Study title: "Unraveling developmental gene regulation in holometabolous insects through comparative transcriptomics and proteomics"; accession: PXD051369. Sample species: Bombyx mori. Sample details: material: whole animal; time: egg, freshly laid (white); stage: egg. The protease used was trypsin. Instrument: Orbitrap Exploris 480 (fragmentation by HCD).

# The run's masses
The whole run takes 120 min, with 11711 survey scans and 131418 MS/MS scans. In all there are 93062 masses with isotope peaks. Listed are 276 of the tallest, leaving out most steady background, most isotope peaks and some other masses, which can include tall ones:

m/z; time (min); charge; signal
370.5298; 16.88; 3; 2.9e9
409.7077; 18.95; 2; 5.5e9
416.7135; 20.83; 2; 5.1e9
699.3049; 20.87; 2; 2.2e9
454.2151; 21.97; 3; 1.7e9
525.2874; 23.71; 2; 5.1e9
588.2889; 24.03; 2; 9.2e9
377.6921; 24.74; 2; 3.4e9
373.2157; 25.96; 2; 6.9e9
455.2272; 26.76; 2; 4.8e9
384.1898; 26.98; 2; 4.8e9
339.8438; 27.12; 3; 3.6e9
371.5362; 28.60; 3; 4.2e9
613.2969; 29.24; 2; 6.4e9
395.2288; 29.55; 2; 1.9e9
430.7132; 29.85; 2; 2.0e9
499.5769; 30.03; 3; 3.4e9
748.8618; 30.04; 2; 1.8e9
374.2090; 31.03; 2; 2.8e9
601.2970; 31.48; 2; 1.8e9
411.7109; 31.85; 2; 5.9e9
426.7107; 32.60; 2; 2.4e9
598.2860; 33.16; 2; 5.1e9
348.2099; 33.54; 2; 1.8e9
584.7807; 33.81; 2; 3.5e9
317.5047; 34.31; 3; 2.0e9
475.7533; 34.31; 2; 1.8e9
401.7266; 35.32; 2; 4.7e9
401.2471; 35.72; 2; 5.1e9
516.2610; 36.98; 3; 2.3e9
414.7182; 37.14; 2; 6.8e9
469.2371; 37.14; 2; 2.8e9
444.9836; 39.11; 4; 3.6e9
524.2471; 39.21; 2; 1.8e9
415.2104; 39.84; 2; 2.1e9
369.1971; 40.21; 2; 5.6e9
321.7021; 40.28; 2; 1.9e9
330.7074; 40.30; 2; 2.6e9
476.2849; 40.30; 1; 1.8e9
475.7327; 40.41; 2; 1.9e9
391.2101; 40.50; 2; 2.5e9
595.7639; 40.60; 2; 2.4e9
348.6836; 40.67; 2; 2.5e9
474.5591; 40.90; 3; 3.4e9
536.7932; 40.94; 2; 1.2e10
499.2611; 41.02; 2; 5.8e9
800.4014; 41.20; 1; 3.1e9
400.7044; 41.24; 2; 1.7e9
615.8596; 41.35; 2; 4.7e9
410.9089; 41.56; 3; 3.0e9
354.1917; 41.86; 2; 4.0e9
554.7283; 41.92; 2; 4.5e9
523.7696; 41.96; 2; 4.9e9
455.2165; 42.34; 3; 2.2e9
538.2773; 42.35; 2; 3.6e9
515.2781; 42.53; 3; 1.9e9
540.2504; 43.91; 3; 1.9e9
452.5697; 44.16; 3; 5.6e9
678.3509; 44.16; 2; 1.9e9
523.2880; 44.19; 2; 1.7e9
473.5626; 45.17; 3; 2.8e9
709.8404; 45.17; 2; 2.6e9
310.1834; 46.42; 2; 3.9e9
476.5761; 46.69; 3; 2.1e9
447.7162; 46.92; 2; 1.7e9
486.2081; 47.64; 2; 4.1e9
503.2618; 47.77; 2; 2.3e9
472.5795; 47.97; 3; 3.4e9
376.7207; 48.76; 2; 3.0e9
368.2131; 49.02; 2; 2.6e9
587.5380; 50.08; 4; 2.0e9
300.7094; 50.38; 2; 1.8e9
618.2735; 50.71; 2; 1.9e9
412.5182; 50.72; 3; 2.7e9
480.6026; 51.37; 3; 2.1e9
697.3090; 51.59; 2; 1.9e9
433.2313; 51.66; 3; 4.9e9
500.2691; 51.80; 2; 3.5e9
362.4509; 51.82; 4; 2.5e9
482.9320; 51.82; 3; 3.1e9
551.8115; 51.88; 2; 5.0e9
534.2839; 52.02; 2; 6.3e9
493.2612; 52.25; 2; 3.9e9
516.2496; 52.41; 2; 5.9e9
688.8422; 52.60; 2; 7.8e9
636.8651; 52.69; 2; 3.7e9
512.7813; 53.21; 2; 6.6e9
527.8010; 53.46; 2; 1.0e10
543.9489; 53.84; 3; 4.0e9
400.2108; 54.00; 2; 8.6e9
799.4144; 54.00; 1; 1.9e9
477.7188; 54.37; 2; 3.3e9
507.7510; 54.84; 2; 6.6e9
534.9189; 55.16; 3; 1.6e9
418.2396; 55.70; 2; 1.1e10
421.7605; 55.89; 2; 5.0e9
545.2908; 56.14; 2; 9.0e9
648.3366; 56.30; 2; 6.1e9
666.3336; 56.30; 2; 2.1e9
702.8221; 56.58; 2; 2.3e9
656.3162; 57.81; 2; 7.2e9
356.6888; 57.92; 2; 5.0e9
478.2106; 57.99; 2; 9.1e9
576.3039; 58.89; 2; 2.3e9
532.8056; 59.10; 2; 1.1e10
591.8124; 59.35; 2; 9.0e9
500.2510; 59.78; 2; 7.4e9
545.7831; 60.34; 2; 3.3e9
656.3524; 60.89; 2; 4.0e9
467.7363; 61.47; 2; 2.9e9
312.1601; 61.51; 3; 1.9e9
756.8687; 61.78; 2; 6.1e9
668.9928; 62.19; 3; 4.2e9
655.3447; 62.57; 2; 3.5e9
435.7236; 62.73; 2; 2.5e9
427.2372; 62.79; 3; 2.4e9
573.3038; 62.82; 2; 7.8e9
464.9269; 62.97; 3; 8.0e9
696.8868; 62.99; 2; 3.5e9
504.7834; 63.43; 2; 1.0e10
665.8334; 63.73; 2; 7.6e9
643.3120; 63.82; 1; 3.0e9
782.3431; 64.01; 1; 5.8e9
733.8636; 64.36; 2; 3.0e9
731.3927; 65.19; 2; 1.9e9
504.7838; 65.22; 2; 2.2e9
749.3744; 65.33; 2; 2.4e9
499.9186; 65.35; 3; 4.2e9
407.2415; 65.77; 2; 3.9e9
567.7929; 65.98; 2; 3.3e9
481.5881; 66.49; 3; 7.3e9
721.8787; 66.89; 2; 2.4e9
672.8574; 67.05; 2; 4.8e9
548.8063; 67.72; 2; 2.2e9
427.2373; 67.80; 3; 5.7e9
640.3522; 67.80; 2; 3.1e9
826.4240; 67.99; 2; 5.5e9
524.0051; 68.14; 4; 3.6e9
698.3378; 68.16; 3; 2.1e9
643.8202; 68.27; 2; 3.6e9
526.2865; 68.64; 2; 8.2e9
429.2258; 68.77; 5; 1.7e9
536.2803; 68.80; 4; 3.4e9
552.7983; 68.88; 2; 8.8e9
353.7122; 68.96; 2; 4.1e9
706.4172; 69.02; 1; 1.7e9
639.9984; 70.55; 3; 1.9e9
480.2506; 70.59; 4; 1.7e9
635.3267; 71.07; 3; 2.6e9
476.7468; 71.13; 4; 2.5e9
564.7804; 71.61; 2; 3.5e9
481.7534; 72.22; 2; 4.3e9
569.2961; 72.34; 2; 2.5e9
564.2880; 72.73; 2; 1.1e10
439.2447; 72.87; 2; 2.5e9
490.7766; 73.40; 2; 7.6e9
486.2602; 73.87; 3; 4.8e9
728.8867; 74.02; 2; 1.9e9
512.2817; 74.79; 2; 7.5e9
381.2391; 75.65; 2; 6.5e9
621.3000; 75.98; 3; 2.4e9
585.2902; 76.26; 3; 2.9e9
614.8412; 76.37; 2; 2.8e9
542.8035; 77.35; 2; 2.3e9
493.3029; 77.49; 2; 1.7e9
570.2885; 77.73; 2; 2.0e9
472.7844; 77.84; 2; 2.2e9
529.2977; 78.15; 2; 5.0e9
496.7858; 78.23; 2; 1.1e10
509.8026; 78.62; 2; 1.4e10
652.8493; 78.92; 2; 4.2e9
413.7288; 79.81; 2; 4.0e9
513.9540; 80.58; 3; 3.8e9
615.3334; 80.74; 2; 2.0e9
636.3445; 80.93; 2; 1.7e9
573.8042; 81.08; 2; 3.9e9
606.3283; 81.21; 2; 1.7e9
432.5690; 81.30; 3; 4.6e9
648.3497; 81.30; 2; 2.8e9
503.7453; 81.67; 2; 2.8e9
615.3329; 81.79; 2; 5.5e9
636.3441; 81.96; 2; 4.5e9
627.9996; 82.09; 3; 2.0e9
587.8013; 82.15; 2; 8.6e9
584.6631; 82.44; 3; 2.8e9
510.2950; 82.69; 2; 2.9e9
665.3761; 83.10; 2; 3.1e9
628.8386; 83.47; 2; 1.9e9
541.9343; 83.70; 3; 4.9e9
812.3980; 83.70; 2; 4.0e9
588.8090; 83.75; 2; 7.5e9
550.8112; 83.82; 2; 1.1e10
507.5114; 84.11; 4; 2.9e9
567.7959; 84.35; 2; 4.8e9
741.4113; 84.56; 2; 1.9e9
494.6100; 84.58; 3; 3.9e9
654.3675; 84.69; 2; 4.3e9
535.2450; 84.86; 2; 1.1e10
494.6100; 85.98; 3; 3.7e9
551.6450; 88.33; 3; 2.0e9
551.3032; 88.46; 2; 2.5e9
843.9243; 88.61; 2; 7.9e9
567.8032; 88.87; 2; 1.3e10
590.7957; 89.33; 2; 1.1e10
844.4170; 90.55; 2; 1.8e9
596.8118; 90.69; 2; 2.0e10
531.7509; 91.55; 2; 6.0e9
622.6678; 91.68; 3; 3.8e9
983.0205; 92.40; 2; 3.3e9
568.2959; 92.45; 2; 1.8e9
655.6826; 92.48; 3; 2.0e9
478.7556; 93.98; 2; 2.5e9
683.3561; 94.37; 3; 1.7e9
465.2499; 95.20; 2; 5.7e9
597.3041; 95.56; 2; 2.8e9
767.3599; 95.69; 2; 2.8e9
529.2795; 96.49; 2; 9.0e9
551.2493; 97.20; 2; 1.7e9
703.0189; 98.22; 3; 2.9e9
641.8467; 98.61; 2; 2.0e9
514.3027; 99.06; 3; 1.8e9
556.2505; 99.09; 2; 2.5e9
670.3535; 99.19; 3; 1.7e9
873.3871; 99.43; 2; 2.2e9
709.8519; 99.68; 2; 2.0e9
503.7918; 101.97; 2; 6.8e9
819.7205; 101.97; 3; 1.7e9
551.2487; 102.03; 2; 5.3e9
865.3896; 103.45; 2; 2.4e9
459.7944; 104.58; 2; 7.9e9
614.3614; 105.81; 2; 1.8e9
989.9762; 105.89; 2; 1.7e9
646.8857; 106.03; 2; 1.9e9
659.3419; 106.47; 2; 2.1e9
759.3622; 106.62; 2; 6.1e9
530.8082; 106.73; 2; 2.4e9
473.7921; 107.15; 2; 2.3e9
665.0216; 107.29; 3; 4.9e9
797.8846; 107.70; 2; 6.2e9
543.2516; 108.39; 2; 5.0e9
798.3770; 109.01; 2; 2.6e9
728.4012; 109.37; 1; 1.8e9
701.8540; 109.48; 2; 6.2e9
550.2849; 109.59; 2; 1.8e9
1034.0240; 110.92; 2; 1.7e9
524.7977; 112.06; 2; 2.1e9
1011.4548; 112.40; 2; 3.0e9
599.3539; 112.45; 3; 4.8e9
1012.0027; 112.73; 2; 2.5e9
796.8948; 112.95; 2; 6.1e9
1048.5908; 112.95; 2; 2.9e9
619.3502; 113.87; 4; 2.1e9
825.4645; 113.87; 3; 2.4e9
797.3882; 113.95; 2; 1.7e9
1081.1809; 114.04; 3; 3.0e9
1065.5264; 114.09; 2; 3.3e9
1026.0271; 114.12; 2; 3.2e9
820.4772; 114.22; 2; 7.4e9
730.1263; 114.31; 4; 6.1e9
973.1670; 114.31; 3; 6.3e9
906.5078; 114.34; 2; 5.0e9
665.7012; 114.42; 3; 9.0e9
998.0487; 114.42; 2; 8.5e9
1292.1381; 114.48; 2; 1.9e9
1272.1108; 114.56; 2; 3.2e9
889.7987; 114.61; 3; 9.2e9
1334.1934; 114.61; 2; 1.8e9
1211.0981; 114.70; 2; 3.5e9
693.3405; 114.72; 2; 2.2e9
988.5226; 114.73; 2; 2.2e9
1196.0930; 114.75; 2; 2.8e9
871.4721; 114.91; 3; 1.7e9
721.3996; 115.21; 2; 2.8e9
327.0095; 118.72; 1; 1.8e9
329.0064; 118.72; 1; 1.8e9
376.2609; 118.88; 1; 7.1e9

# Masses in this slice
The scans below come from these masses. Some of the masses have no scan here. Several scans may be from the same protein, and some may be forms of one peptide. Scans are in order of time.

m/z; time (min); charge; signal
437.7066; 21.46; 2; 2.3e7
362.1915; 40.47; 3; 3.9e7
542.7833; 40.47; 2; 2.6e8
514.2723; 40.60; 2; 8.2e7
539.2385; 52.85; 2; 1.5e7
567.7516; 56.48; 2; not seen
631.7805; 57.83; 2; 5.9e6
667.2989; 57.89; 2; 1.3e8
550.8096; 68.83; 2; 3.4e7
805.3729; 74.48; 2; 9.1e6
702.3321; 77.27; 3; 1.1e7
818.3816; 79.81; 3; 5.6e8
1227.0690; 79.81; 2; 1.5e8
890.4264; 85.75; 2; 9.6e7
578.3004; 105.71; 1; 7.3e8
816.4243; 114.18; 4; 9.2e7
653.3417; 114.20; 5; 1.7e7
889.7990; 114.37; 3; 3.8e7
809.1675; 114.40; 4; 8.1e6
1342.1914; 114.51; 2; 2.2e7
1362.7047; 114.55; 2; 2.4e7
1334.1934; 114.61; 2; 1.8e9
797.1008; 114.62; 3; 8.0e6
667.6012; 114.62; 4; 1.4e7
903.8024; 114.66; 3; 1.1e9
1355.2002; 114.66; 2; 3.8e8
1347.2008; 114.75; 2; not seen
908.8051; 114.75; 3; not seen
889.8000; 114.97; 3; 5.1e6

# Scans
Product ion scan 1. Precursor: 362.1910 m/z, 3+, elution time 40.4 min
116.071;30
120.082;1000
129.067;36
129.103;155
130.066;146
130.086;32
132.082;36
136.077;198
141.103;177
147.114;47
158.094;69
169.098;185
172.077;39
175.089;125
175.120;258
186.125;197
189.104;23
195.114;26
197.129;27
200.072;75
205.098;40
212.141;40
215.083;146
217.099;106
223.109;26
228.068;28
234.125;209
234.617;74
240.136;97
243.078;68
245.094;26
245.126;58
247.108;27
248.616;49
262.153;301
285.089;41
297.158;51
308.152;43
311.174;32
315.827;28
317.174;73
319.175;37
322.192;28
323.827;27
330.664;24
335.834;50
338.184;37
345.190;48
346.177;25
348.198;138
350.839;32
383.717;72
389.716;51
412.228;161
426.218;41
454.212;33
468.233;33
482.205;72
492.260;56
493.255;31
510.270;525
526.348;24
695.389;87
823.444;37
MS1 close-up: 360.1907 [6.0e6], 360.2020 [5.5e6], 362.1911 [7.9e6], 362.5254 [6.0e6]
ID: NFGAK[Carbamidomethyl]FTSR (prob. 0.90)
Assigned peaks:
- 120.082: Imm-F
- 129.067: internal GA
- 158.094: y1-NH3
- 175.120: y1
- 205.098: internal FG
- 234.125: a2
- 245.094: b2-NH3
- 245.126: y2-NH3
- 262.153: y2
- 345.190: y3-H2O
- 346.177: y3-NH3
- 348.198: y5++
- 383.717: y6++
- 412.228: y7++
- 492.260: y4-H2O
- 510.270: y4
- 695.389: y5
- 823.444: y7

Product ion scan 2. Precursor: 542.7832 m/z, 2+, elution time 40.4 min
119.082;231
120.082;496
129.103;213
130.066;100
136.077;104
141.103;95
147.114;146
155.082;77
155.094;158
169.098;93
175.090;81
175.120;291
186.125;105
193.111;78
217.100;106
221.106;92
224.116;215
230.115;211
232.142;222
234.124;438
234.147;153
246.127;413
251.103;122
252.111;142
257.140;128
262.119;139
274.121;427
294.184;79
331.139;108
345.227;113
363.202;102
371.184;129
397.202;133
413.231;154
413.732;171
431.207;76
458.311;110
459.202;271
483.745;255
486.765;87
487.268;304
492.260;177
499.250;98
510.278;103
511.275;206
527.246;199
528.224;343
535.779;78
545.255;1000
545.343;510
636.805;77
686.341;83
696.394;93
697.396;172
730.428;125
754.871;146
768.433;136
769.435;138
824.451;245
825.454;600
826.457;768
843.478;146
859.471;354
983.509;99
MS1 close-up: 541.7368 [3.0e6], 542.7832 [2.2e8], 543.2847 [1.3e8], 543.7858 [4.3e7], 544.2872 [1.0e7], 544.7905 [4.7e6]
ID: not identified

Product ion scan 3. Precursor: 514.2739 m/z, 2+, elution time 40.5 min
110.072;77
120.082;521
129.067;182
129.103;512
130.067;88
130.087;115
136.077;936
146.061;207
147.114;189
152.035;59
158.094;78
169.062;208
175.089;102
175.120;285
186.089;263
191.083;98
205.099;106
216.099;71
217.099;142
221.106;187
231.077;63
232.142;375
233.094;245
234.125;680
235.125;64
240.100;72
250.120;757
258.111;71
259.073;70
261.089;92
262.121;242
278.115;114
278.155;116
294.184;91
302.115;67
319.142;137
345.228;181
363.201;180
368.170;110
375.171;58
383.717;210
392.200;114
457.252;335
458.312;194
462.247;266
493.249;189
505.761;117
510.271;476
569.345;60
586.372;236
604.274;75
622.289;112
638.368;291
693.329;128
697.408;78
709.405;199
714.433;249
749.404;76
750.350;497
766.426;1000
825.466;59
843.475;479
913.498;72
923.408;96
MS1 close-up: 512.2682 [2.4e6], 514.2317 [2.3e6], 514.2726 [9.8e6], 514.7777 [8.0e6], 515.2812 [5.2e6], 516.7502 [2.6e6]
Against scan 1, this peptide measures about 57.02 Da lighter. Shared peaks include that scan's y1 and y4. Moved by the same mass, divided by the ion's charge: that scan's y5 to 638.368, y7 to 766.426, y7++ to 383.717.
ID: NFGAKFTSR (prob. 0.99)
Assigned peaks:
- 120.082: Imm-F
- 158.094: y1-NH3
- 175.120: y1
- 234.125: a2
- 262.121: b2
- 302.115: b3-NH3
- 319.142: b3
- 363.201: y3
- 383.717: y7++
- 457.252: y8++
- 493.249: y4-NH3
- 505.761: precursor-NH3++
- 510.271: y4
- 638.368: y5
- 709.405: y6
- 749.404: y7-NH3
- 766.426: y7
- 913.498: y8

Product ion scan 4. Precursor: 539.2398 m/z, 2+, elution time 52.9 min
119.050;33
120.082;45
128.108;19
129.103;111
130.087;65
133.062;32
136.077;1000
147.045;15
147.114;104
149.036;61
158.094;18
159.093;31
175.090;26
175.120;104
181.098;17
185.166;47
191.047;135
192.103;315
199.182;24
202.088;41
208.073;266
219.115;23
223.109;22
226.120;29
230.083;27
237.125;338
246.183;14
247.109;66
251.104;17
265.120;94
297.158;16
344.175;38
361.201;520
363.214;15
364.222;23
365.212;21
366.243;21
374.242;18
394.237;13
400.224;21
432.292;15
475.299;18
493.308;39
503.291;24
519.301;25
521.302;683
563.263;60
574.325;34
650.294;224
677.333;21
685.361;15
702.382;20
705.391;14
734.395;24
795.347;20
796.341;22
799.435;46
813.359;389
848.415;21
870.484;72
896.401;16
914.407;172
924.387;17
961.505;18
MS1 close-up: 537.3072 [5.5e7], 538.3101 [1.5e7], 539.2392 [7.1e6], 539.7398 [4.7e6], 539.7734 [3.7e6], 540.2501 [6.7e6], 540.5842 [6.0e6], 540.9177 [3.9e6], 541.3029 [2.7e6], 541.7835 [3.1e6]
ID: YTYSSDWR (prob. 0.99)
Assigned peaks:
- 136.077: Imm-Y
- 158.094: y1-NH3
- 159.093: Imm-W
- 175.120: y1
- 223.109: internal YS-CO
- 237.125: a2
- 247.109: b2-H2O
- 251.104: internal YS
- 265.120: b2
- 344.175: y2-NH3
- 361.201: y2
- 563.263: y4
- 650.294: y5
- 795.347: y6-H2O
- 813.359: y6
- 896.401: y7-H2O
- 914.407: y7

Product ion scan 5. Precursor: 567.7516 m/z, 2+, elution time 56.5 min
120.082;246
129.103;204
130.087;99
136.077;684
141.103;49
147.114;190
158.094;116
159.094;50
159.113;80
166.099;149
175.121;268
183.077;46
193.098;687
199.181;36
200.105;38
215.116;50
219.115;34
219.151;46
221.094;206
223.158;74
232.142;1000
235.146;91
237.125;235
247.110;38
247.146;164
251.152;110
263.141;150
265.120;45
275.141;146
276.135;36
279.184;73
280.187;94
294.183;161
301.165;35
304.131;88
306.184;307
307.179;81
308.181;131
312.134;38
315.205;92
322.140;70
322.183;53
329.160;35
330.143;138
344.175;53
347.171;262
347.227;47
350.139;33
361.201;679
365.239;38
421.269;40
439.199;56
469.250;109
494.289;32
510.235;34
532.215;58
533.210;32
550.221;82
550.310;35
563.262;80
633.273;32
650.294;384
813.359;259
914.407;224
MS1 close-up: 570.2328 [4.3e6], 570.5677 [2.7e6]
Against scan 4, the neutral mass is about 57.02 Da heavier. Shared peaks include that scan's y1, y2, y4, y5, y6 and y7. Moved by the same mass: that scan's b2 to 322.140 (b3 here).
ID: GYTYSSDWR (prob. 0.99)
Assigned peaks:
- 136.077: Imm-Y
- 158.094: y1-NH3
- 159.094: Imm-W
- 175.121: y1
- 193.098: a2
- 221.094: b2
- 237.125: internal YT-CO
- 247.110: internal YT-H2O
- 265.120: internal YT
- 304.131: b3-H2O
- 322.140: b3
- 344.175: y2-NH3
- 361.201: y2
- 563.262: y4
- 633.273: y5-NH3
- 650.294: y5
- 813.359: y6
- 914.407: y7

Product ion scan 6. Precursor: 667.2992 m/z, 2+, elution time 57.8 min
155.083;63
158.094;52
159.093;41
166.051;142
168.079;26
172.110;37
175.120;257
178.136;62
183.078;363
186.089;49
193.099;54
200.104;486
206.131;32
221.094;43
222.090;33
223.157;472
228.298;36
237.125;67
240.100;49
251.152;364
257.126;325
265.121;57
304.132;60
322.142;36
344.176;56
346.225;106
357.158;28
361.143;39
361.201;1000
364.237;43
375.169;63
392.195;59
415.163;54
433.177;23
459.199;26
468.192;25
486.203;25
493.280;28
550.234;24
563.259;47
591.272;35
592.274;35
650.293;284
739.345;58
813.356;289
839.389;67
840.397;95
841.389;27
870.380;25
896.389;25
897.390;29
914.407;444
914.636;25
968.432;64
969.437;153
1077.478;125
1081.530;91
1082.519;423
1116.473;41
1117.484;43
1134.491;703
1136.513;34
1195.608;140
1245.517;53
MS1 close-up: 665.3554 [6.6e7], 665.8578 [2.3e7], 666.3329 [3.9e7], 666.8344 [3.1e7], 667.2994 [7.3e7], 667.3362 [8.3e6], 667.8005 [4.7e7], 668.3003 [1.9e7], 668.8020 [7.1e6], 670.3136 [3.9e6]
Compared with scan 5, the neutral mass is about 199.10 Da heavier. The peaks in common include that scan's y1, y2, y4, y5, y6 and y7.
ID: AQGYTYSSDWR (prob. 0.99)
Assigned peaks:
- 158.094: y1-NH3
- 159.093: Imm-W
- 172.110: a2
- 175.120: y1
- 183.078: b2-NH3
- 186.089: internal QG
- 193.099: internal GY-CO
- 200.104: b2
- 221.094: internal GY
- 237.125: internal YT-CO
- 240.100: b3-NH3
- 257.126: b3
- 265.121: internal YT
- 304.132: internal GYT-H2O
- 322.142: internal GYT
- 344.176: y2-NH3
- 361.201: y2
- 459.199: y3-NH3
- 563.259: y4
- 650.293: y5
- 813.356: y6
- 896.389: y7-H2O
- 914.407: y7
- 1077.478: y8
- 1116.473: y9-H2O
- 1117.484: y9-H2O iso1
- 1134.491: y9
- 1245.517: y10-NH3

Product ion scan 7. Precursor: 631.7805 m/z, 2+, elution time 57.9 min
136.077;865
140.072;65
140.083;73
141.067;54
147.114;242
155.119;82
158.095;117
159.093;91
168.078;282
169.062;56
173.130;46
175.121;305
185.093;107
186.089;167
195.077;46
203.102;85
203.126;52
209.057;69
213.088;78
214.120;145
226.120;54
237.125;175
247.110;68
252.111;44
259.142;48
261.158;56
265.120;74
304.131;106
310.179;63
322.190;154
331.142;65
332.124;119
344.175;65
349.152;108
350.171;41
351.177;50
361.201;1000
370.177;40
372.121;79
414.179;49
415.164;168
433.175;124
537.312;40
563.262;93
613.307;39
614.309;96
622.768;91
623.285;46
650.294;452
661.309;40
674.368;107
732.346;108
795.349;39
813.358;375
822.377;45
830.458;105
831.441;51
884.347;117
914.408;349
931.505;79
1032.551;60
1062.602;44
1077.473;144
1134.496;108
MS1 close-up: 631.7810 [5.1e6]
Compared with scan 6, the neutral mass is about 71.04 Da lighter. Shared peaks include scan 6's y1, y2, y4, y5, y6, y7, y8 and y9. Shifted by that mass: that scan's b3 to 186.089 (b2 here).
ID: QGYTYSSDWR (prob. 0.99)
Assigned peaks:
- 136.077: Imm-Y
- 158.095: a2
- 159.093: Imm-W
- 168.078: b2-H2O
- 169.062: b2-NH3
- 175.121: y1
- 186.089: b2
- 237.125: internal YT-CO
- 247.110: internal YT-H2O
- 265.120: internal YT
- 331.142: b3-H2O
- 332.124: b3-NH3
- 344.175: y2-NH3
- 349.152: b3
- 361.201: y2
- 433.175: b4-NH3
- 563.262: y4
- 650.294: y5
- 795.349: y6-H2O
- 813.358: y6
- 884.347: b8-H2O
- 914.408: y7
- 1077.473: y8
- 1134.496: y9

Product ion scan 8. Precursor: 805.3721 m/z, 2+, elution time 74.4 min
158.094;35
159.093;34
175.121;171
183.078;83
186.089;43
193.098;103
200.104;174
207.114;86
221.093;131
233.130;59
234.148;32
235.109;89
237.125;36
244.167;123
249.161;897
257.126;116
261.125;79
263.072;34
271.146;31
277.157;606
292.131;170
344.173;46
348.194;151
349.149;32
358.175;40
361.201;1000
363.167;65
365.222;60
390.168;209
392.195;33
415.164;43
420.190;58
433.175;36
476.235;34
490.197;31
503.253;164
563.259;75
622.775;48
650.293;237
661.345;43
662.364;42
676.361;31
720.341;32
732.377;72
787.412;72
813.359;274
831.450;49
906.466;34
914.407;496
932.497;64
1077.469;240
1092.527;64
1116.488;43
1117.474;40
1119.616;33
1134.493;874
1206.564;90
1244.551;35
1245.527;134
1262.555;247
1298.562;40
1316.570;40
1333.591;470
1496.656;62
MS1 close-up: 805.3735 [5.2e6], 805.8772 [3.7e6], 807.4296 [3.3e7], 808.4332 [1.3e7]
Compared with scan 6, this peptide measures about 276.15 Da heavier. Recurring here: that scan's y1, y2, y4, y5, y6, y7, y8 and y9.
ID: IYAQGYTYSSDWR (prob. 0.99)
Assigned peaks:
- 158.094: y1-NH3
- 159.093: Imm-W
- 175.121: y1
- 186.089: internal QG
- 193.098: internal GY-CO
- 200.104: internal AQ
- 207.114: internal YA-CO
- 221.093: internal GY
- 235.109: internal YA
- 249.161: a2
- 257.126: internal AQG
- 277.157: b2
- 344.173: y2-NH3
- 348.194: b3
- 361.201: y2
- 363.167: internal YAQ
- 420.190: internal YAQG
- 563.259: y4
- 622.775: y10-H2O++
- 650.293: y5
- 813.359: y6
- 914.407: y7
- 1077.469: y8
- 1134.493: y9
- 1244.551: y10-H2O
- 1245.527: y10-NH3
- 1262.555: y10
- 1316.570: y11-NH3
- 1333.591: y11
- 1496.656: y12

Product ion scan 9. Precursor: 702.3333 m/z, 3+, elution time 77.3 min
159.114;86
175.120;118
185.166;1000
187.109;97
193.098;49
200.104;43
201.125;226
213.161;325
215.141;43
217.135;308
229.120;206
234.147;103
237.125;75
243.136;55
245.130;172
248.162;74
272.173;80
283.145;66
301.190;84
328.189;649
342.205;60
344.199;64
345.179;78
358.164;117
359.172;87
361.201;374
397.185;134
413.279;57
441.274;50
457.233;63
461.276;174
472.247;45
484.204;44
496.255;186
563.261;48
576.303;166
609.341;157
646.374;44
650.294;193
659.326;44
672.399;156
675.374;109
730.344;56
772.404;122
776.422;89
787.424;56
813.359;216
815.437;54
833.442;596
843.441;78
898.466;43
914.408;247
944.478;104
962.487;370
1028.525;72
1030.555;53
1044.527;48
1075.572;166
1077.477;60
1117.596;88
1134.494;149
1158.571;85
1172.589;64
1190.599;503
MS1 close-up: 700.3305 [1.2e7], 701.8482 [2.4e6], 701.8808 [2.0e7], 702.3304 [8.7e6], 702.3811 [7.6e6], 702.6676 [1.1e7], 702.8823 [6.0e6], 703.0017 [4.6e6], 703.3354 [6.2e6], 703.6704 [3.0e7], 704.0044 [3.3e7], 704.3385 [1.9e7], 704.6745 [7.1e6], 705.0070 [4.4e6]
Compared with scan 8, this peptide measures about 495.25 Da heavier. The peaks in common include scan 8's y1, y2, y4, y5, y6, y7, y8 and y9. Moved by the same mass: scan 8's b2 to 772.404 (b7 here), b3 to 843.441 (b8 here).
ID: STHAVIYAQGYTYSSDWR (prob. 0.99)
Assigned peaks:
- 175.120: y1
- 361.201: y2
- 397.185: b4
- 496.255: b5
- 563.261: y4
- 609.341: b6
- 650.294: y5
- 772.404: b7
- 813.359: y6
- 843.441: b8
- 914.408: y7
- 1028.525: b10
- 1077.477: y8
- 1134.494: y9

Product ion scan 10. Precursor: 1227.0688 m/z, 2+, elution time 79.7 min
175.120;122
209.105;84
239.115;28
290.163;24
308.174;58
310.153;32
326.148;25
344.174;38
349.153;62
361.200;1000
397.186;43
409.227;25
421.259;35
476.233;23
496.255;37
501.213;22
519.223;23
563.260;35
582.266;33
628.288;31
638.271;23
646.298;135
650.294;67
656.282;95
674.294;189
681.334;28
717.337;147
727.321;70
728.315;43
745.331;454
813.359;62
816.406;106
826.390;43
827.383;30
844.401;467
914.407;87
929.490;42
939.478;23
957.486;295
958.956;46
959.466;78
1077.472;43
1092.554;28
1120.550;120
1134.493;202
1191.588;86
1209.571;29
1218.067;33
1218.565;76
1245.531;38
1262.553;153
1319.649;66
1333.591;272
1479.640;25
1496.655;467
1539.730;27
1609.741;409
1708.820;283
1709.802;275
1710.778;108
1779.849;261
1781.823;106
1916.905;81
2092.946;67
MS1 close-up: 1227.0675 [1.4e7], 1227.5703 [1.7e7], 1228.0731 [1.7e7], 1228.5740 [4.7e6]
Against scan 9, this peptide measures about 348.14 Da heavier. Shared peaks include that scan's y1, y2, y4, y5, y6, y7, y8 and y9. Shifted by that mass: that scan's b4 to 745.331 (b7 here), b5 to 844.401 (b8 here), b6 to 957.486 (b9 here), b7 to 1120.550 (b10 here), b8 to 1191.588 (b11 here).
ID: YGQSTHAVIYAQGYTYSSDWR (prob. 0.99)
Assigned peaks:
- 175.120: y1
- 209.105: internal HA
- 239.115: internal TH
- 308.174: internal HAV
- 310.153: internal THA
- 326.148: internal STH
- 344.174: y2-NH3
- 349.153: b3
- 361.200: y2
- 397.186: internal STHA
- 421.259: internal HAVI
- 476.233: y3
- 519.223: b5-H2O
- 563.260: y4
- 646.298: a6
- 650.294: y5
- 656.282: b6-H2O
- 674.294: b6
- 717.337: a7
- 727.321: b7-H2O
- 745.331: b7
- 813.359: y6
- 816.406: a8
- 826.390: b8-H2O
- 844.401: b8
- 914.407: y7
- 929.490: a9
- 939.478: b9-H2O
- 957.486: b9
- 958.956: y16++
- 1077.472: y8
- 1092.554: a10
- 1120.550: b10
- 1134.493: y9
- 1191.588: b11
- 1218.067: precursor-H2O++
- 1218.565: precursor-NH3++
- 1245.531: y10-NH3
- 1262.553: y10
- 1319.649: b12
- 1333.591: y11
- 1479.640: y12-NH3
- 1496.655: y12
- 1539.730: b14
- 1609.741: y13
- 1708.820: y14
- 1779.849: y15
- 1916.905: y16
- 2092.946: b19

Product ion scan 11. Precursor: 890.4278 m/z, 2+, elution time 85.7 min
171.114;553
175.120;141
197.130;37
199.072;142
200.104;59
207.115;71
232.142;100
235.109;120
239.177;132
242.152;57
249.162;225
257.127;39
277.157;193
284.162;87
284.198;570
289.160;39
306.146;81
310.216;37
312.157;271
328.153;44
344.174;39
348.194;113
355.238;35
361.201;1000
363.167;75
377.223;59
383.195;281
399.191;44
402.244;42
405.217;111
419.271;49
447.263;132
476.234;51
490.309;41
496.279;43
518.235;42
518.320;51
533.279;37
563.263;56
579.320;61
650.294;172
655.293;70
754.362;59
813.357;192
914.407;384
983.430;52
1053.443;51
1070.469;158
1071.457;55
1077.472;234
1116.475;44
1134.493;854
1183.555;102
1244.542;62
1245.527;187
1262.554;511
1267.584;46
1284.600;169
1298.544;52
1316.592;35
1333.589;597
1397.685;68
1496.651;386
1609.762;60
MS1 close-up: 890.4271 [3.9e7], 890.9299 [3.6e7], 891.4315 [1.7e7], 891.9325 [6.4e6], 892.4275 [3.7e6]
Against scan 8, this peptide measures about 170.11 Da heavier. Shared peaks include scan 8's y5, y6, y7, y8, y9, y10, y11 and y12. Shifted by that mass: scan 8's b2 to 447.263 (b4 here).
ID: AVIYAQGYTYSSDWR (prob. 0.99)
Assigned peaks:
- 171.114: b2
- 175.120: y1
- 200.104: internal AQ
- 207.115: internal YA-CO
- 235.109: internal YA
- 249.162: internal IY-CO
- 257.127: internal AQG
- 277.157: internal IY
- 284.198: b3
- 344.174: y2-NH3
- 348.194: internal IYA
- 361.201: y2
- 363.167: internal YAQ
- 419.271: a4
- 447.263: b4
- 563.263: y4
- 650.294: y5
- 813.357: y6
- 914.407: y7
- 1077.472: y8
- 1116.475: y9-H2O
- 1134.493: y9
- 1244.542: y10-H2O
- 1245.527: y10-NH3
- 1262.554: y10
- 1333.589: y11
- 1496.651: y12

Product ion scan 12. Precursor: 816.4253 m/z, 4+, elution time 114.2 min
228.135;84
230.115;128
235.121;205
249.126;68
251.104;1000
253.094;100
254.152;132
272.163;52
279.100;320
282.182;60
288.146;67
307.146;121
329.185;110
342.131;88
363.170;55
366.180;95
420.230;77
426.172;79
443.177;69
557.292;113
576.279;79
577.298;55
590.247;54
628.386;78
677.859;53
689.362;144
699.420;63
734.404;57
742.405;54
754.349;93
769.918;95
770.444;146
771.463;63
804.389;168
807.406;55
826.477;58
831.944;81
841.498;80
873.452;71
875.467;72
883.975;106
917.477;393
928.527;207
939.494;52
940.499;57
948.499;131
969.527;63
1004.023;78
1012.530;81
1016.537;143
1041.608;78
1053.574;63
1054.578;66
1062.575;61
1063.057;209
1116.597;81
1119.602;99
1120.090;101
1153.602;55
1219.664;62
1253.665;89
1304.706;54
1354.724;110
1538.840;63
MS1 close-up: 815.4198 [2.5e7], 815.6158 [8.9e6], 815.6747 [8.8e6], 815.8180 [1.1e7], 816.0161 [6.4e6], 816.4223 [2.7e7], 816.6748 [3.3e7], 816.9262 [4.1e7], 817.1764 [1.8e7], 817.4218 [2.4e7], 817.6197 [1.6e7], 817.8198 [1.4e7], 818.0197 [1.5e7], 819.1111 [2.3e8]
ID: DYFTNLASLLTQEDIALTHFNLK[Carbamidomethyl]HLC[Carbamidomethyl]K (prob. 0.85)
Assigned peaks:
- 228.135: internal NL
- 230.115: internal TQ
- 249.126: internal FT
- 251.104: a2
- 254.152: internal LAS-H2O
- 272.163: internal LAS
- 279.100: b2
- 307.146: y2
- 329.185: internal TNL
- 363.170: internal FTN
- 420.230: y3
- 426.172: b3
- 557.292: y4
- 677.859: y10++
- 734.404: y11++
- 742.405: y5
- 754.349: b6
- 769.918: y12++
- 826.477: y13++
- 875.467: y14-NH3++
- 883.975: y14++
- 939.494: y15-H2O++
- 948.499: y15++
- 969.527: y7
- 1004.023: y16-NH3++
- 1012.530: y16++
- 1063.057: y17++
- 1116.597: y8
- 1119.602: y18++
- 1219.664: y20++
- 1253.665: y9
- 1354.724: y10
- 1538.840: y12

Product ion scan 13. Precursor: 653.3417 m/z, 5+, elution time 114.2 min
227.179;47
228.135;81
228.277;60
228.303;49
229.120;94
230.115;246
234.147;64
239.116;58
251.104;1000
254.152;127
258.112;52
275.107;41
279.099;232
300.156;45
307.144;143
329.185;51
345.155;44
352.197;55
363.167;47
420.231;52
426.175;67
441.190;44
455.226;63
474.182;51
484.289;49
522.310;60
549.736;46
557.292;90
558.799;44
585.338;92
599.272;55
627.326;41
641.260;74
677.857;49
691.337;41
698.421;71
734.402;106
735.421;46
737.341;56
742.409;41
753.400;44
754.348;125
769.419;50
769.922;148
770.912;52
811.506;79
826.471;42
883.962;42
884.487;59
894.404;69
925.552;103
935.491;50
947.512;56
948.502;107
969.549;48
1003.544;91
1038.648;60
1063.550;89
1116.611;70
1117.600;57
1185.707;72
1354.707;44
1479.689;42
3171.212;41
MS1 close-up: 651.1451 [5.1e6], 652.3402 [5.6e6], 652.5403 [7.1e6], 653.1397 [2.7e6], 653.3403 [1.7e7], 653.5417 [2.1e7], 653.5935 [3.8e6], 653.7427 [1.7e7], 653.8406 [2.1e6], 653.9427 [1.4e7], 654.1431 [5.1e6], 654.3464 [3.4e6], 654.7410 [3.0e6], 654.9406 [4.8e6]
Same neutral mass as scan 12, in a different charge state and at about the same time. Shared peaks include scan 12's y8, y10, y10++, y11++, y12++, y13++, y14++ and y15++.
ID: DYFTNLASLLTQEDIALTHFNLK[Carbamidomethyl]HLC[Carbamidomethyl]K (prob. 0.85)
Assigned peaks:
- 227.179: internal LL
- 228.135: internal NL
- 229.120: internal DI
- 230.115: internal TQ
- 239.116: internal TH
- 251.104: a2
- 258.112: internal QE
- 279.099: b2
- 300.156: internal DIA
- 307.144: y2
- 329.185: internal TNL
- 345.155: internal FTN-H2O
- 352.197: internal LTH
- 363.167: internal FTN
- 420.231: y3
- 426.175: b3
- 474.182: internal TQED
- 557.292: y4
- 558.799: y8++
- 627.326: y9++
- 641.260: b5
- 677.857: y10++
- 734.402: y11++
- 742.409: y5
- 754.348: b6
- 769.922: y12++
- 826.471: y13++
- 883.962: y14++
- 894.404: b8-H2O
- 948.502: y15++
- 969.549: y7
- 1116.611: y8
- 1354.707: y10
- 1479.689: b13-NH3

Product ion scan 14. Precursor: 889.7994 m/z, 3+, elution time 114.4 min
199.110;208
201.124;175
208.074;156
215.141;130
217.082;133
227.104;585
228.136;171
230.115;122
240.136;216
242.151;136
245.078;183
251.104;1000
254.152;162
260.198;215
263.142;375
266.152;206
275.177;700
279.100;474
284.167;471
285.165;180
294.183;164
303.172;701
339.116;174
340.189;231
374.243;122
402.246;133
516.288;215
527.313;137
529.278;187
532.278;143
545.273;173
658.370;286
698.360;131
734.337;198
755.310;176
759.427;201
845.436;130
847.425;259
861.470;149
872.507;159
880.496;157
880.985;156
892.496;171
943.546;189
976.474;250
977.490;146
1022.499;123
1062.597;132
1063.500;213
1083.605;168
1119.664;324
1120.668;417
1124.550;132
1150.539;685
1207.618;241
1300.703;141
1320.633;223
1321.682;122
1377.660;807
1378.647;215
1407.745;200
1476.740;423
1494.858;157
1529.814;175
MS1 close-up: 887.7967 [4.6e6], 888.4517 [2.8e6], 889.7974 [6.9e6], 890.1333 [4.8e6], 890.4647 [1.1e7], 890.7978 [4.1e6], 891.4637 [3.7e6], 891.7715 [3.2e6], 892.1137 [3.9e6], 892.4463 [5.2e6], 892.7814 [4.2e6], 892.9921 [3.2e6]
Against scan 12, the neutral mass is about 595.30 Da lighter. Recurring here: that scan's b2. Shifted by that mass: scan 12's y9 to 658.370 (y5 here), y10 to 759.427 (y6 here), y12 to 943.546 (y8 here).
ID: DYFTNLASLLTQEDIALTHFNLK (prob. 0.90)
Assigned peaks:
- 251.104: a2
- 260.198: y2
- 279.100: b2
- 374.243: y3
- 658.370: y5
- 759.427: y6
- 872.507: y7
- 943.546: y8
- 1300.703: y11
- 1529.814: y13

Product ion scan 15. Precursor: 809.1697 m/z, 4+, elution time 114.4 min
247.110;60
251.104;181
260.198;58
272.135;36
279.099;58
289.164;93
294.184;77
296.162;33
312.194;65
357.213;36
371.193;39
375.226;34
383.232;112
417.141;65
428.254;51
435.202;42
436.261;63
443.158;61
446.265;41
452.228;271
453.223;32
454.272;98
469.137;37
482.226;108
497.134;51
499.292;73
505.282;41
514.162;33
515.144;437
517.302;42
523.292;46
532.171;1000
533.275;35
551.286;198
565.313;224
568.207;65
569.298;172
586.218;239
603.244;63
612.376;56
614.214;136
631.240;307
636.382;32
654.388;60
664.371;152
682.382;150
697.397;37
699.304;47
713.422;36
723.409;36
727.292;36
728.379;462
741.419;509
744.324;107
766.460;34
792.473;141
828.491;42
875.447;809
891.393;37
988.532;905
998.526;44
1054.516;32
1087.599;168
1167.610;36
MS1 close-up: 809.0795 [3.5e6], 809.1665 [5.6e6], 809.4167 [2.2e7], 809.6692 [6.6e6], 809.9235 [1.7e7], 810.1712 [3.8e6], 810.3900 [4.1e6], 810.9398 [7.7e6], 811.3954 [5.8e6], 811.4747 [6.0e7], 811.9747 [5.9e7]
ID: no peptide assigned

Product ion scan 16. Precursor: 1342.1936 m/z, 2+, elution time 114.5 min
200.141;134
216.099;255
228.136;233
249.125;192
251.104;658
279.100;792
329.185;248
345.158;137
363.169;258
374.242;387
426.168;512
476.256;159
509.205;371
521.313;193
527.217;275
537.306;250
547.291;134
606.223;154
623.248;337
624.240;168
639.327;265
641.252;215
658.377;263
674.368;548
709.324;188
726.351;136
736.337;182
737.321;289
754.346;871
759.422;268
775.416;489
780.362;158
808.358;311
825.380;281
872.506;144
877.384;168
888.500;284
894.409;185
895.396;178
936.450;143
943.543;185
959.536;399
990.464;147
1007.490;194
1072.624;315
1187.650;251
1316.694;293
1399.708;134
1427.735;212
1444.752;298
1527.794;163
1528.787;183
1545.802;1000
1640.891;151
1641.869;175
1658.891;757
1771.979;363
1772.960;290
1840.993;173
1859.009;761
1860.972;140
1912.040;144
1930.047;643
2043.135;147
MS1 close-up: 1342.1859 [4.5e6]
Against scan 14, this peptide measures about 16.00 Da heavier. Shared peaks include scan 14's b2 and y3. Shifted by that mass: scan 14's y5 to 674.368, y6 to 775.416, y7 to 888.500, y8 to 959.536, y11 to 1316.694.
ID: DYFTNLASLLTQEDIALTH[Oxidation]FNLK (prob. 0.70)
Assigned peaks:
- 200.141: internal NL-CO
- 216.099: internal TN
- 228.136: internal NL
- 249.125: internal FT
- 251.104: a2
- 279.100: b2
- 329.185: internal TNL
- 345.158: internal FTN-H2O
- 363.169: internal FTN
- 374.242: y3
- 426.168: b3
- 476.256: internal FTNL
- 509.205: b4-H2O
- 521.313: y4
- 527.217: b4
- 623.248: b5-H2O
- 624.240: b5-NH3
- 674.368: y5
- 726.351: a6
- 736.337: b6-H2O
- 737.321: b6-NH3
- 754.346: b6
- 775.416: y6
- 808.358: b7-NH3
- 825.380: b7
- 888.500: y7
- 894.409: b8-H2O
- 895.396: b8-NH3
- 959.536: y8
- 1007.490: b9-H2O
- 1072.624: y9
- 1187.650: y10
- 1316.694: y11
- 1427.735: y12-NH3
- 1444.752: y12
- 1527.794: y13-H2O
- 1528.787: y13-NH3
- 1545.802: y13
- 1640.891: y14-H2O
- 1641.869: y14-NH3
- 1658.891: y14
- 1771.979: y15
- 1840.993: y16-H2O
- 1859.009: y16
- 1912.040: y17-H2O
- 1930.047: y17
- 2043.135: y18

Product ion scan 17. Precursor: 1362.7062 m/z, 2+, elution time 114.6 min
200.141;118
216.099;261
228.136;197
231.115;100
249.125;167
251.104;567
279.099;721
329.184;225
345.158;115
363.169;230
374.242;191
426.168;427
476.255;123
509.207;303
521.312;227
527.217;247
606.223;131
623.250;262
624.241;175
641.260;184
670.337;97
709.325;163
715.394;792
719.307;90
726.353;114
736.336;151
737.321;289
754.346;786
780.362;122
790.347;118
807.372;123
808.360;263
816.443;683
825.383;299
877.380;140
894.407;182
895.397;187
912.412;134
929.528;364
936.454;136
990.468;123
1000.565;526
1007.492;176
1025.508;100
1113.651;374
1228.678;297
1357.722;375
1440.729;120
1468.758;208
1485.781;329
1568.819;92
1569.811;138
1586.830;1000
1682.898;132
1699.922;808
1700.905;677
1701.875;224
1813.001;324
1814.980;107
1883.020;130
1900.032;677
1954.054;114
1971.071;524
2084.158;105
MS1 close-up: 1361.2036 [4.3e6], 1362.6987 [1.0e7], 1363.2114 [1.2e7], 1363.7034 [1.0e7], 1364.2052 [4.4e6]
Against scan 14, this peptide measures about 57.02 Da heavier. The peaks in common include scan 14's b2 and y3. Moved by the same mass: scan 14's y5 to 715.394, y6 to 816.443, y7 to 929.528, y8 to 1000.565, y11 to 1357.722.
ID: DYFTNLASLLTQEDIALTH[Carbamidomethyl]FNLK (prob. 0.90)
Assigned peaks:
- 200.141: internal NL-CO
- 216.099: internal TN
- 228.136: internal NL
- 231.115: internal FT-H2O
- 249.125: internal FT
- 251.104: a2
- 279.099: b2
- 329.184: internal TNL
- 345.158: internal FTN-H2O
- 363.169: internal FTN
- 374.242: y3
- 426.168: b3
- 476.255: internal FTNL
- 509.207: b4-H2O
- 521.312: y4
- 527.217: b4
- 623.250: b5-H2O
- 624.241: b5-NH3
- 641.260: b5
- 715.394: y5
- 726.353: a6
- 736.336: b6-H2O
- 737.321: b6-NH3
- 754.346: b6
- 807.372: b7-H2O
- 808.360: b7-NH3
- 816.443: y6
- 825.383: b7
- 894.407: b8-H2O
- 895.397: b8-NH3
- 912.412: b8
- 929.528: y7
- 1000.565: y8
- 1007.492: b9-H2O
- 1025.508: b9
- 1113.651: y9
- 1228.678: y10
- 1357.722: y11
- 1468.758: y12-NH3
- 1485.781: y12
- 1568.819: y13-H2O
- 1569.811: y13-NH3
- 1586.830: y13
- 1682.898: y14-NH3
- 1699.922: y14
- 1813.001: y15
- 1883.020: y16-NH3
- 1900.032: y16
- 1954.054: y17-NH3
- 1971.071: y17
- 2084.158: y18

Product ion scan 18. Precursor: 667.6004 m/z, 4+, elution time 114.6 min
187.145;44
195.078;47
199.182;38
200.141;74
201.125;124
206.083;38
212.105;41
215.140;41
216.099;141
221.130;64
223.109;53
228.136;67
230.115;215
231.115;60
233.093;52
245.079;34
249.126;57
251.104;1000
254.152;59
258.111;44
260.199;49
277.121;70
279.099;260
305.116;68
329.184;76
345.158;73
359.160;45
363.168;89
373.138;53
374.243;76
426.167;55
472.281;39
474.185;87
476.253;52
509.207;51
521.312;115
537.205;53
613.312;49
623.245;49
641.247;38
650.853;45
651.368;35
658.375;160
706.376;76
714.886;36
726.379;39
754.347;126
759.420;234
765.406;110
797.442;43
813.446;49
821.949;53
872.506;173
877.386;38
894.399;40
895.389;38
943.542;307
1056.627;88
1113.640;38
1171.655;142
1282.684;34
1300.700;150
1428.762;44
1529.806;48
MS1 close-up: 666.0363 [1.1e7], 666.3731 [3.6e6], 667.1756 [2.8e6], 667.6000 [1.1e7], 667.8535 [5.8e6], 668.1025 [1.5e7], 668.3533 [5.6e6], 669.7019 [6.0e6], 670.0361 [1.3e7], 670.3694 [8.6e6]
The same neutral mass as scan 14, at another charge and at about the same time. The peaks in common include scan 14's y2, y3, y5, y6, y7, y8, y11 and y13.
ID: DYFTNLASLLTQEDIALTHFNLK (prob. 0.99)
Assigned peaks:
- 187.145: internal LT-CO
- 200.141: internal NL-CO
- 201.125: internal SL
- 212.105: internal TQ-H2O
- 215.140: internal LT
- 216.099: internal TN
- 221.130: internal FT-CO
- 228.136: internal NL
- 230.115: internal TQ
- 231.115: internal FT-H2O
- 245.079: internal ED
- 249.126: internal FT
- 251.104: a2
- 258.111: internal QE
- 260.199: y2
- 279.099: b2
- 329.184: internal TNL
- 345.158: internal FTN-H2O
- 359.160: internal TQE
- 363.168: internal FTN
- 373.138: internal QED
- 374.243: y3
- 426.167: b3
- 474.185: internal TQED
- 476.253: internal FTNL
- 509.207: b4-H2O
- 521.312: y4
- 623.245: b5-H2O
- 650.853: y11++
- 658.375: y5
- 706.376: y12-NH3++
- 714.886: y12++
- 754.347: b6
- 759.420: y6
- 765.406: y13++
- 821.949: y14++
- 872.506: y7
- 894.399: b8-H2O
- 895.389: b8-NH3
- 943.542: y8
- 1056.627: y9
- 1171.655: y10
- 1282.684: y11-H2O
- 1300.700: y11
- 1428.762: y12
- 1529.806: y13

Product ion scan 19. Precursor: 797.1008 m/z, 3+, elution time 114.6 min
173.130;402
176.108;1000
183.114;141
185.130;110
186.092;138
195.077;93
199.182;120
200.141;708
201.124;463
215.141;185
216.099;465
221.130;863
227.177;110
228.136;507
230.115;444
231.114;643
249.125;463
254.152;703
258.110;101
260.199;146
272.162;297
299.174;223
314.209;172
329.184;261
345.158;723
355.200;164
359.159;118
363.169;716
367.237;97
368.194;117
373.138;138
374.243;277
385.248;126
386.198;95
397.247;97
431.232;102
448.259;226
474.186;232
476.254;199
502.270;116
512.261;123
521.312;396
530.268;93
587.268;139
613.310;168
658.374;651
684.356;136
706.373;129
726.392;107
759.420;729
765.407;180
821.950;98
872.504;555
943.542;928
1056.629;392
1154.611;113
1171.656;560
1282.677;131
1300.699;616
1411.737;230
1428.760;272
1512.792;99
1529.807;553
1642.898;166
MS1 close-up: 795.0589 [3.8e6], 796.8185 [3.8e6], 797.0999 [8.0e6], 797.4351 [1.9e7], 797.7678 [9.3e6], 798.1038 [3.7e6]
Relative to scan 18, this peptide measures about 278.09 Da lighter. Shared peaks include that scan's y8, y9, y10, y11, y12, y13, y13++ and y14++. Moved by the same mass: that scan's b6 to 476.254 (b4 here).
ID: FTNLASLLTQEDIALTHFNLK (prob. 0.99)
Assigned peaks:
- 173.130: internal SL-CO
- 183.114: internal SL-H2O
- 185.130: internal LA
- 199.182: internal LL-CO
- 200.141: internal NL-CO
- 201.124: internal SL
- 215.141: internal LT
- 216.099: internal TN
- 221.130: a2
- 227.177: internal LL
- 228.136: internal NL
- 230.115: internal TQ
- 231.114: b2-H2O
- 249.125: b2
- 254.152: internal LAS-H2O
- 258.110: internal QE
- 260.199: y2
- 272.162: internal LAS
- 299.174: internal NLA
- 314.209: internal SLL
- 329.184: internal TNL
- 345.158: b3-H2O
- 359.159: internal TQE
- 363.169: b3
- 373.138: internal QED
- 374.243: y3
- 385.248: internal LASL
- 448.259: a4
- 474.186: internal TQED
- 476.254: b4
- 512.261: internal HFNL
- 521.312: y4
- 530.268: b5-NH3
- 658.374: y5
- 706.373: y12-NH3++
- 759.420: y6
- 765.407: y13++
- 821.950: y14++
- 872.504: y7
- 943.542: y8
- 1056.629: y9
- 1171.656: y10
- 1282.677: y11-H2O
- 1300.699: y11
- 1411.737: y12-NH3
- 1428.760: y12
- 1512.792: y13-NH3
- 1529.807: y13
- 1642.898: y14

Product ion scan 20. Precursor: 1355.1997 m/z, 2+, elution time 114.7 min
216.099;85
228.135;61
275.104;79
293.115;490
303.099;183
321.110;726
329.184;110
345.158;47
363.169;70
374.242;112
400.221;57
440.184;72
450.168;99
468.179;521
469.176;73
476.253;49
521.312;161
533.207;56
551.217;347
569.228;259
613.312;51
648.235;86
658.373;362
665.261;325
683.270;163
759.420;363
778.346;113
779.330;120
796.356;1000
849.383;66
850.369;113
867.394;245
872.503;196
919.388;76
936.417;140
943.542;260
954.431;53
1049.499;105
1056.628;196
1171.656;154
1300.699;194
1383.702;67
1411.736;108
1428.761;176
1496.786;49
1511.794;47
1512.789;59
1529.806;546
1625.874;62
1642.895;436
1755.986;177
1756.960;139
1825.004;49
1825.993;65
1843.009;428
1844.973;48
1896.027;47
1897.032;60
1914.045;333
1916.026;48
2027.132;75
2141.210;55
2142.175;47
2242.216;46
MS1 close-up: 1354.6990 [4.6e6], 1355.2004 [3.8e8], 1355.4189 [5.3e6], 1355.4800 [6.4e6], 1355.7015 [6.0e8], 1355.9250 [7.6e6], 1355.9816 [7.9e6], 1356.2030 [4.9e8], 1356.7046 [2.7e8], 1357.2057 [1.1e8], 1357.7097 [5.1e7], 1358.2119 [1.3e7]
Compared with scan 14, this peptide measures about 42.01 Da heavier. Shared peaks include that scan's y3, y5, y6, y7, y8, y11 and y13. Shifted by that mass: that scan's b2 to 321.110.
ID: [Acetyl]-DYFTNLASLLTQEDIALTHFNLK (prob. 0.85)
Assigned peaks:
- 216.099: internal TN
- 228.135: internal NL
- 293.115: a2
- 303.099: b2-H2O
- 321.110: b2
- 329.184: internal TNL
- 345.158: internal FTN-H2O
- 363.169: internal FTN
- 374.242: y3
- 400.221: internal TNLA
- 440.184: a3
- 450.168: b3-H2O
- 468.179: b3
- 476.253: internal FTNL
- 521.312: y4
- 551.217: b4-H2O
- 569.228: b4
- 658.373: y5
- 665.261: b5-H2O
- 683.270: b5
- 759.420: y6
- 778.346: b6-H2O
- 779.330: b6-NH3
- 796.356: b6
- 849.383: b7-H2O
- 850.369: b7-NH3
- 867.394: b7
- 872.503: y7
- 936.417: b8-H2O
- 943.542: y8
- 954.431: b8
- 1049.499: b9-H2O
- 1056.628: y9
- 1171.656: y10
- 1300.699: y11
- 1411.736: y12-NH3
- 1428.761: y12
- 1511.794: y13-H2O
- 1512.789: y13-NH3
- 1529.806: y13
- 1625.874: y14-NH3
- 1642.895: y14
- 1755.986: y15
- 1825.004: y16-H2O
- 1825.993: y16-NH3
- 1843.009: y16
- 1896.027: y17-H2O
- 1897.032: y17-NH3
- 1914.045: y17
- 2027.132: y18
- 2242.216: y20

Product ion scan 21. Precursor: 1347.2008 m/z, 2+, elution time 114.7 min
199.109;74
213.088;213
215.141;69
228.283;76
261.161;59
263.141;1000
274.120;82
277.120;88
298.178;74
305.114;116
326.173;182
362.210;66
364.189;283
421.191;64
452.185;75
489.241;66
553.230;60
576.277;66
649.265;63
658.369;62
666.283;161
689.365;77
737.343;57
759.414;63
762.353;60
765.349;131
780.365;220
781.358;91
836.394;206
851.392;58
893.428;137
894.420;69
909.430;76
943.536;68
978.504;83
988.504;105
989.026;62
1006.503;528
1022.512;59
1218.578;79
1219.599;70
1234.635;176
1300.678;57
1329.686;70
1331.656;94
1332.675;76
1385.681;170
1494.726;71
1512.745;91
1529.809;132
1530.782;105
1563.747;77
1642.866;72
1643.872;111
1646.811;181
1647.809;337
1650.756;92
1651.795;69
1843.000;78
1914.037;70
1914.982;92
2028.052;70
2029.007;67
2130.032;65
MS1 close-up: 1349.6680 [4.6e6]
Compared with scan 14, the neutral mass is about 26.01 Da heavier. The peaks in common include scan 14's y5, y6, y8, y11 and y13. Moved by the same mass: scan 14's b2 to 305.114.
ID: [Delta:H(2)C(2)]-DYFTNLASLLTQEDIALTHFNLK (prob. 0.75)
Assigned peaks:
- 277.120: a2
- 305.114: b2
- 452.185: b3
- 553.230: b4
- 649.265: b5-H2O
- 658.369: y5
- 759.414: y6
- 762.353: b6-H2O
- 780.365: b6
- 851.392: b7
- 943.536: y8
- 1300.678: y11
- 1512.745: y13-NH3
- 1529.809: y13
- 1642.866: y14
- 1643.872: y14 iso1
- 1843.000: y16
- 1914.037: y17

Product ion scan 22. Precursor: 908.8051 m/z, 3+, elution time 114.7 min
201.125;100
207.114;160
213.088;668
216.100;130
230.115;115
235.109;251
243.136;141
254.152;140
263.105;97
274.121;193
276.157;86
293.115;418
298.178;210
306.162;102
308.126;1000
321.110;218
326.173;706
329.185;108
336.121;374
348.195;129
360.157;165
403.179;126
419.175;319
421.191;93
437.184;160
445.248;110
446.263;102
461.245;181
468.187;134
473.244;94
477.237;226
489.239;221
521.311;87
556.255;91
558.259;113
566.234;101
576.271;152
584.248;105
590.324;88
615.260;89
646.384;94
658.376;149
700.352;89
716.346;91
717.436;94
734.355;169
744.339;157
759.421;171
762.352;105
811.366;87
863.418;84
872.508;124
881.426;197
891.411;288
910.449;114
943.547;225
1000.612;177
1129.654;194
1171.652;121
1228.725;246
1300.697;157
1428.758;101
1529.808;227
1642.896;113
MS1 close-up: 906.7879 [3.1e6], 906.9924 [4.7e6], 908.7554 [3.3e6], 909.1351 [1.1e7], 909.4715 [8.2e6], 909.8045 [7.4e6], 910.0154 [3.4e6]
Against scan 14, the neutral mass is about 57.02 Da heavier. Shared peaks include that scan's y5, y6, y7, y8, y11 and y13. Moved by the same mass: that scan's b2 to 336.121.
ID: [Carbamidomethyl]-DYFTNLASLLTQEDIALTHFNLK (prob. 0.55) or D[Carbamidomethyl]YFTNLASLLTQEDIALTHFNLK (prob. 0.20)
Positional isomers that this scan does not fully resolve.
Assigned peaks for the leading candidate:
- 308.126: a2
- 329.185: internal TNL
- 336.121: b2
- 521.311: y4
- 566.234: b4-H2O
- 584.248: b4
- 658.376: y5
- 759.421: y6
- 811.366: b6
- 872.508: y7
- 943.547: y8
- 1171.652: y10
- 1300.697: y11
- 1428.758: y12
- 1529.808: y13
- 1642.896: y14

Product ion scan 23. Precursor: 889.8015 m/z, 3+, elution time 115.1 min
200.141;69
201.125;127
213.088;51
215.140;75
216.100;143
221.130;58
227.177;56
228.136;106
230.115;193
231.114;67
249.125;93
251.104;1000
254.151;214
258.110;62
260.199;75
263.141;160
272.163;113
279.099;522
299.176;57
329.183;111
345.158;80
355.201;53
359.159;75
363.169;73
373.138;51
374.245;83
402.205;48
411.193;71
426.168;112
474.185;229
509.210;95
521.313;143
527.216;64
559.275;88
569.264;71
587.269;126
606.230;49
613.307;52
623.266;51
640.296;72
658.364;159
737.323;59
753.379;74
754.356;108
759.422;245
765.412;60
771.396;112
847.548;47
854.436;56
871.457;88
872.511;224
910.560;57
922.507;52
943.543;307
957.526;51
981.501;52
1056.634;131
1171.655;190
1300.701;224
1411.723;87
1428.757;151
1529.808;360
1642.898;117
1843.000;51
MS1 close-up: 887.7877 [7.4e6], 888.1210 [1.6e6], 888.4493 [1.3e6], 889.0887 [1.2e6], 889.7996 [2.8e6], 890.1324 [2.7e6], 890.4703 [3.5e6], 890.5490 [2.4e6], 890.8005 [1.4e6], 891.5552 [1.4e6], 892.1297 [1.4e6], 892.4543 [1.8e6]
Same precursor as scan 14. The peaks in common include scan 14's y2, y3, y5, y6, y7, y8, y11 and y13.
ID: DYFTNLASLLTQEDIALTHFNLK (prob. 0.99)
Assigned peaks:
- 200.141: internal NL-CO
- 201.125: internal SL
- 215.140: internal LT
- 216.100: internal TN
- 221.130: internal FT-CO
- 227.177: internal LL
- 228.136: internal NL
- 230.115: internal TQ
- 231.114: internal FT-H2O
- 249.125: internal FT
- 251.104: a2
- 254.151: internal LAS-H2O
- 258.110: internal QE
- 260.199: y2
- 272.163: internal LAS
- 279.099: b2
- 299.176: internal NLA
- 329.183: internal TNL
- 345.158: internal FTN-H2O
- 359.159: internal TQE
- 363.169: internal FTN
- 373.138: internal QED
- 374.245: y3
- 426.168: b3
- 474.185: internal TQED
- 509.210: b4-H2O
- 521.313: y4
- 527.216: b4
- 658.364: y5
- 737.323: b6-NH3
- 754.356: b6
- 759.422: y6
- 765.412: y13++
- 872.511: y7
- 943.543: y8
- 957.526: y17++
- 1056.634: y9
- 1171.655: y10
- 1300.701: y11
- 1411.723: y12-NH3
- 1428.757: y12
- 1529.808: y13
- 1642.898: y14
- 1843.000: y16

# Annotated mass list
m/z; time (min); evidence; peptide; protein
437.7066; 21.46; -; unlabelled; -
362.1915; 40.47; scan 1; NFGAK[Carbamidomethyl]FTSR; VG
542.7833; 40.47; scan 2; unlabelled; -
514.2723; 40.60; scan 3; NFGAKFTSR; VG
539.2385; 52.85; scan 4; YTYSSDWR; VG
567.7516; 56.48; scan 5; GYTYSSDWR; VG
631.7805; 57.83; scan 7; QGYTYSSDWR; VG
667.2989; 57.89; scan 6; AQGYTYSSDWR; VG
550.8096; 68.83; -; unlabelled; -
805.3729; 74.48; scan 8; IYAQGYTYSSDWR; VG
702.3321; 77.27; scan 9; STHAVIYAQGYTYSSDWR; VG
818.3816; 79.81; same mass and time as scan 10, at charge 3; YGQSTHAVIYAQGYTYSSDWR; VG
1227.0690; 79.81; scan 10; YGQSTHAVIYAQGYTYSSDWR; VG
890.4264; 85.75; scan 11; AVIYAQGYTYSSDWR; VG
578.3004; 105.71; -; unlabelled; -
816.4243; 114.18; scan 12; DYFTNLASLLTQEDIALTHFNLK[Carbamidomethyl]HLC[Carbamidomethyl]K; VG
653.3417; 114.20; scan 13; DYFTNLASLLTQEDIALTHFNLK[Carbamidomethyl]HLC[Carbamidomethyl]K; VG
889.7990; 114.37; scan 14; DYFTNLASLLTQEDIALTHFNLK; VG
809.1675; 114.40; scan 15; unlabelled; -
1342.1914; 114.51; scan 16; DYFTNLASLLTQEDIALTH[Oxidation]FNLK (uncertain); VG, if the peptide is right
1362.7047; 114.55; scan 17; DYFTNLASLLTQEDIALTH[Carbamidomethyl]FNLK; VG
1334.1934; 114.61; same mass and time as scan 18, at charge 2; DYFTNLASLLTQEDIALTHFNLK; VG
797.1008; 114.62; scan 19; FTNLASLLTQEDIALTHFNLK; VG
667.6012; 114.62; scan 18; DYFTNLASLLTQEDIALTHFNLK; VG
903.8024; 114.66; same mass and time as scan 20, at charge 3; [Acetyl]-DYFTNLASLLTQEDIALTHFNLK; VG
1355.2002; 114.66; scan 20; [Acetyl]-DYFTNLASLLTQEDIALTHFNLK; VG
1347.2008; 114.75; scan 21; [Delta:H(2)C(2)]-DYFTNLASLLTQEDIALTHFNLK (uncertain); VG, if the peptide is right
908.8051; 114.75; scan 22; [Carbamidomethyl]-DYFTNLASLLTQEDIALTHFNLK (uncertain); VG, if the peptide is right
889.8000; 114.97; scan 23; DYFTNLASLLTQEDIALTHFNLK; VG

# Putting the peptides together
- Scans 1, 3, 4, 5, 6, 7, 8, 9, 10, 11, 12, 13, 14, 17, 18, 19, 20 and 23: 12 peptides of Vitellogenin (VG, Q27309). These scans cover residues 1086-1142 of its 1782 residues. Scans 16, 21 and 22 may belong here too.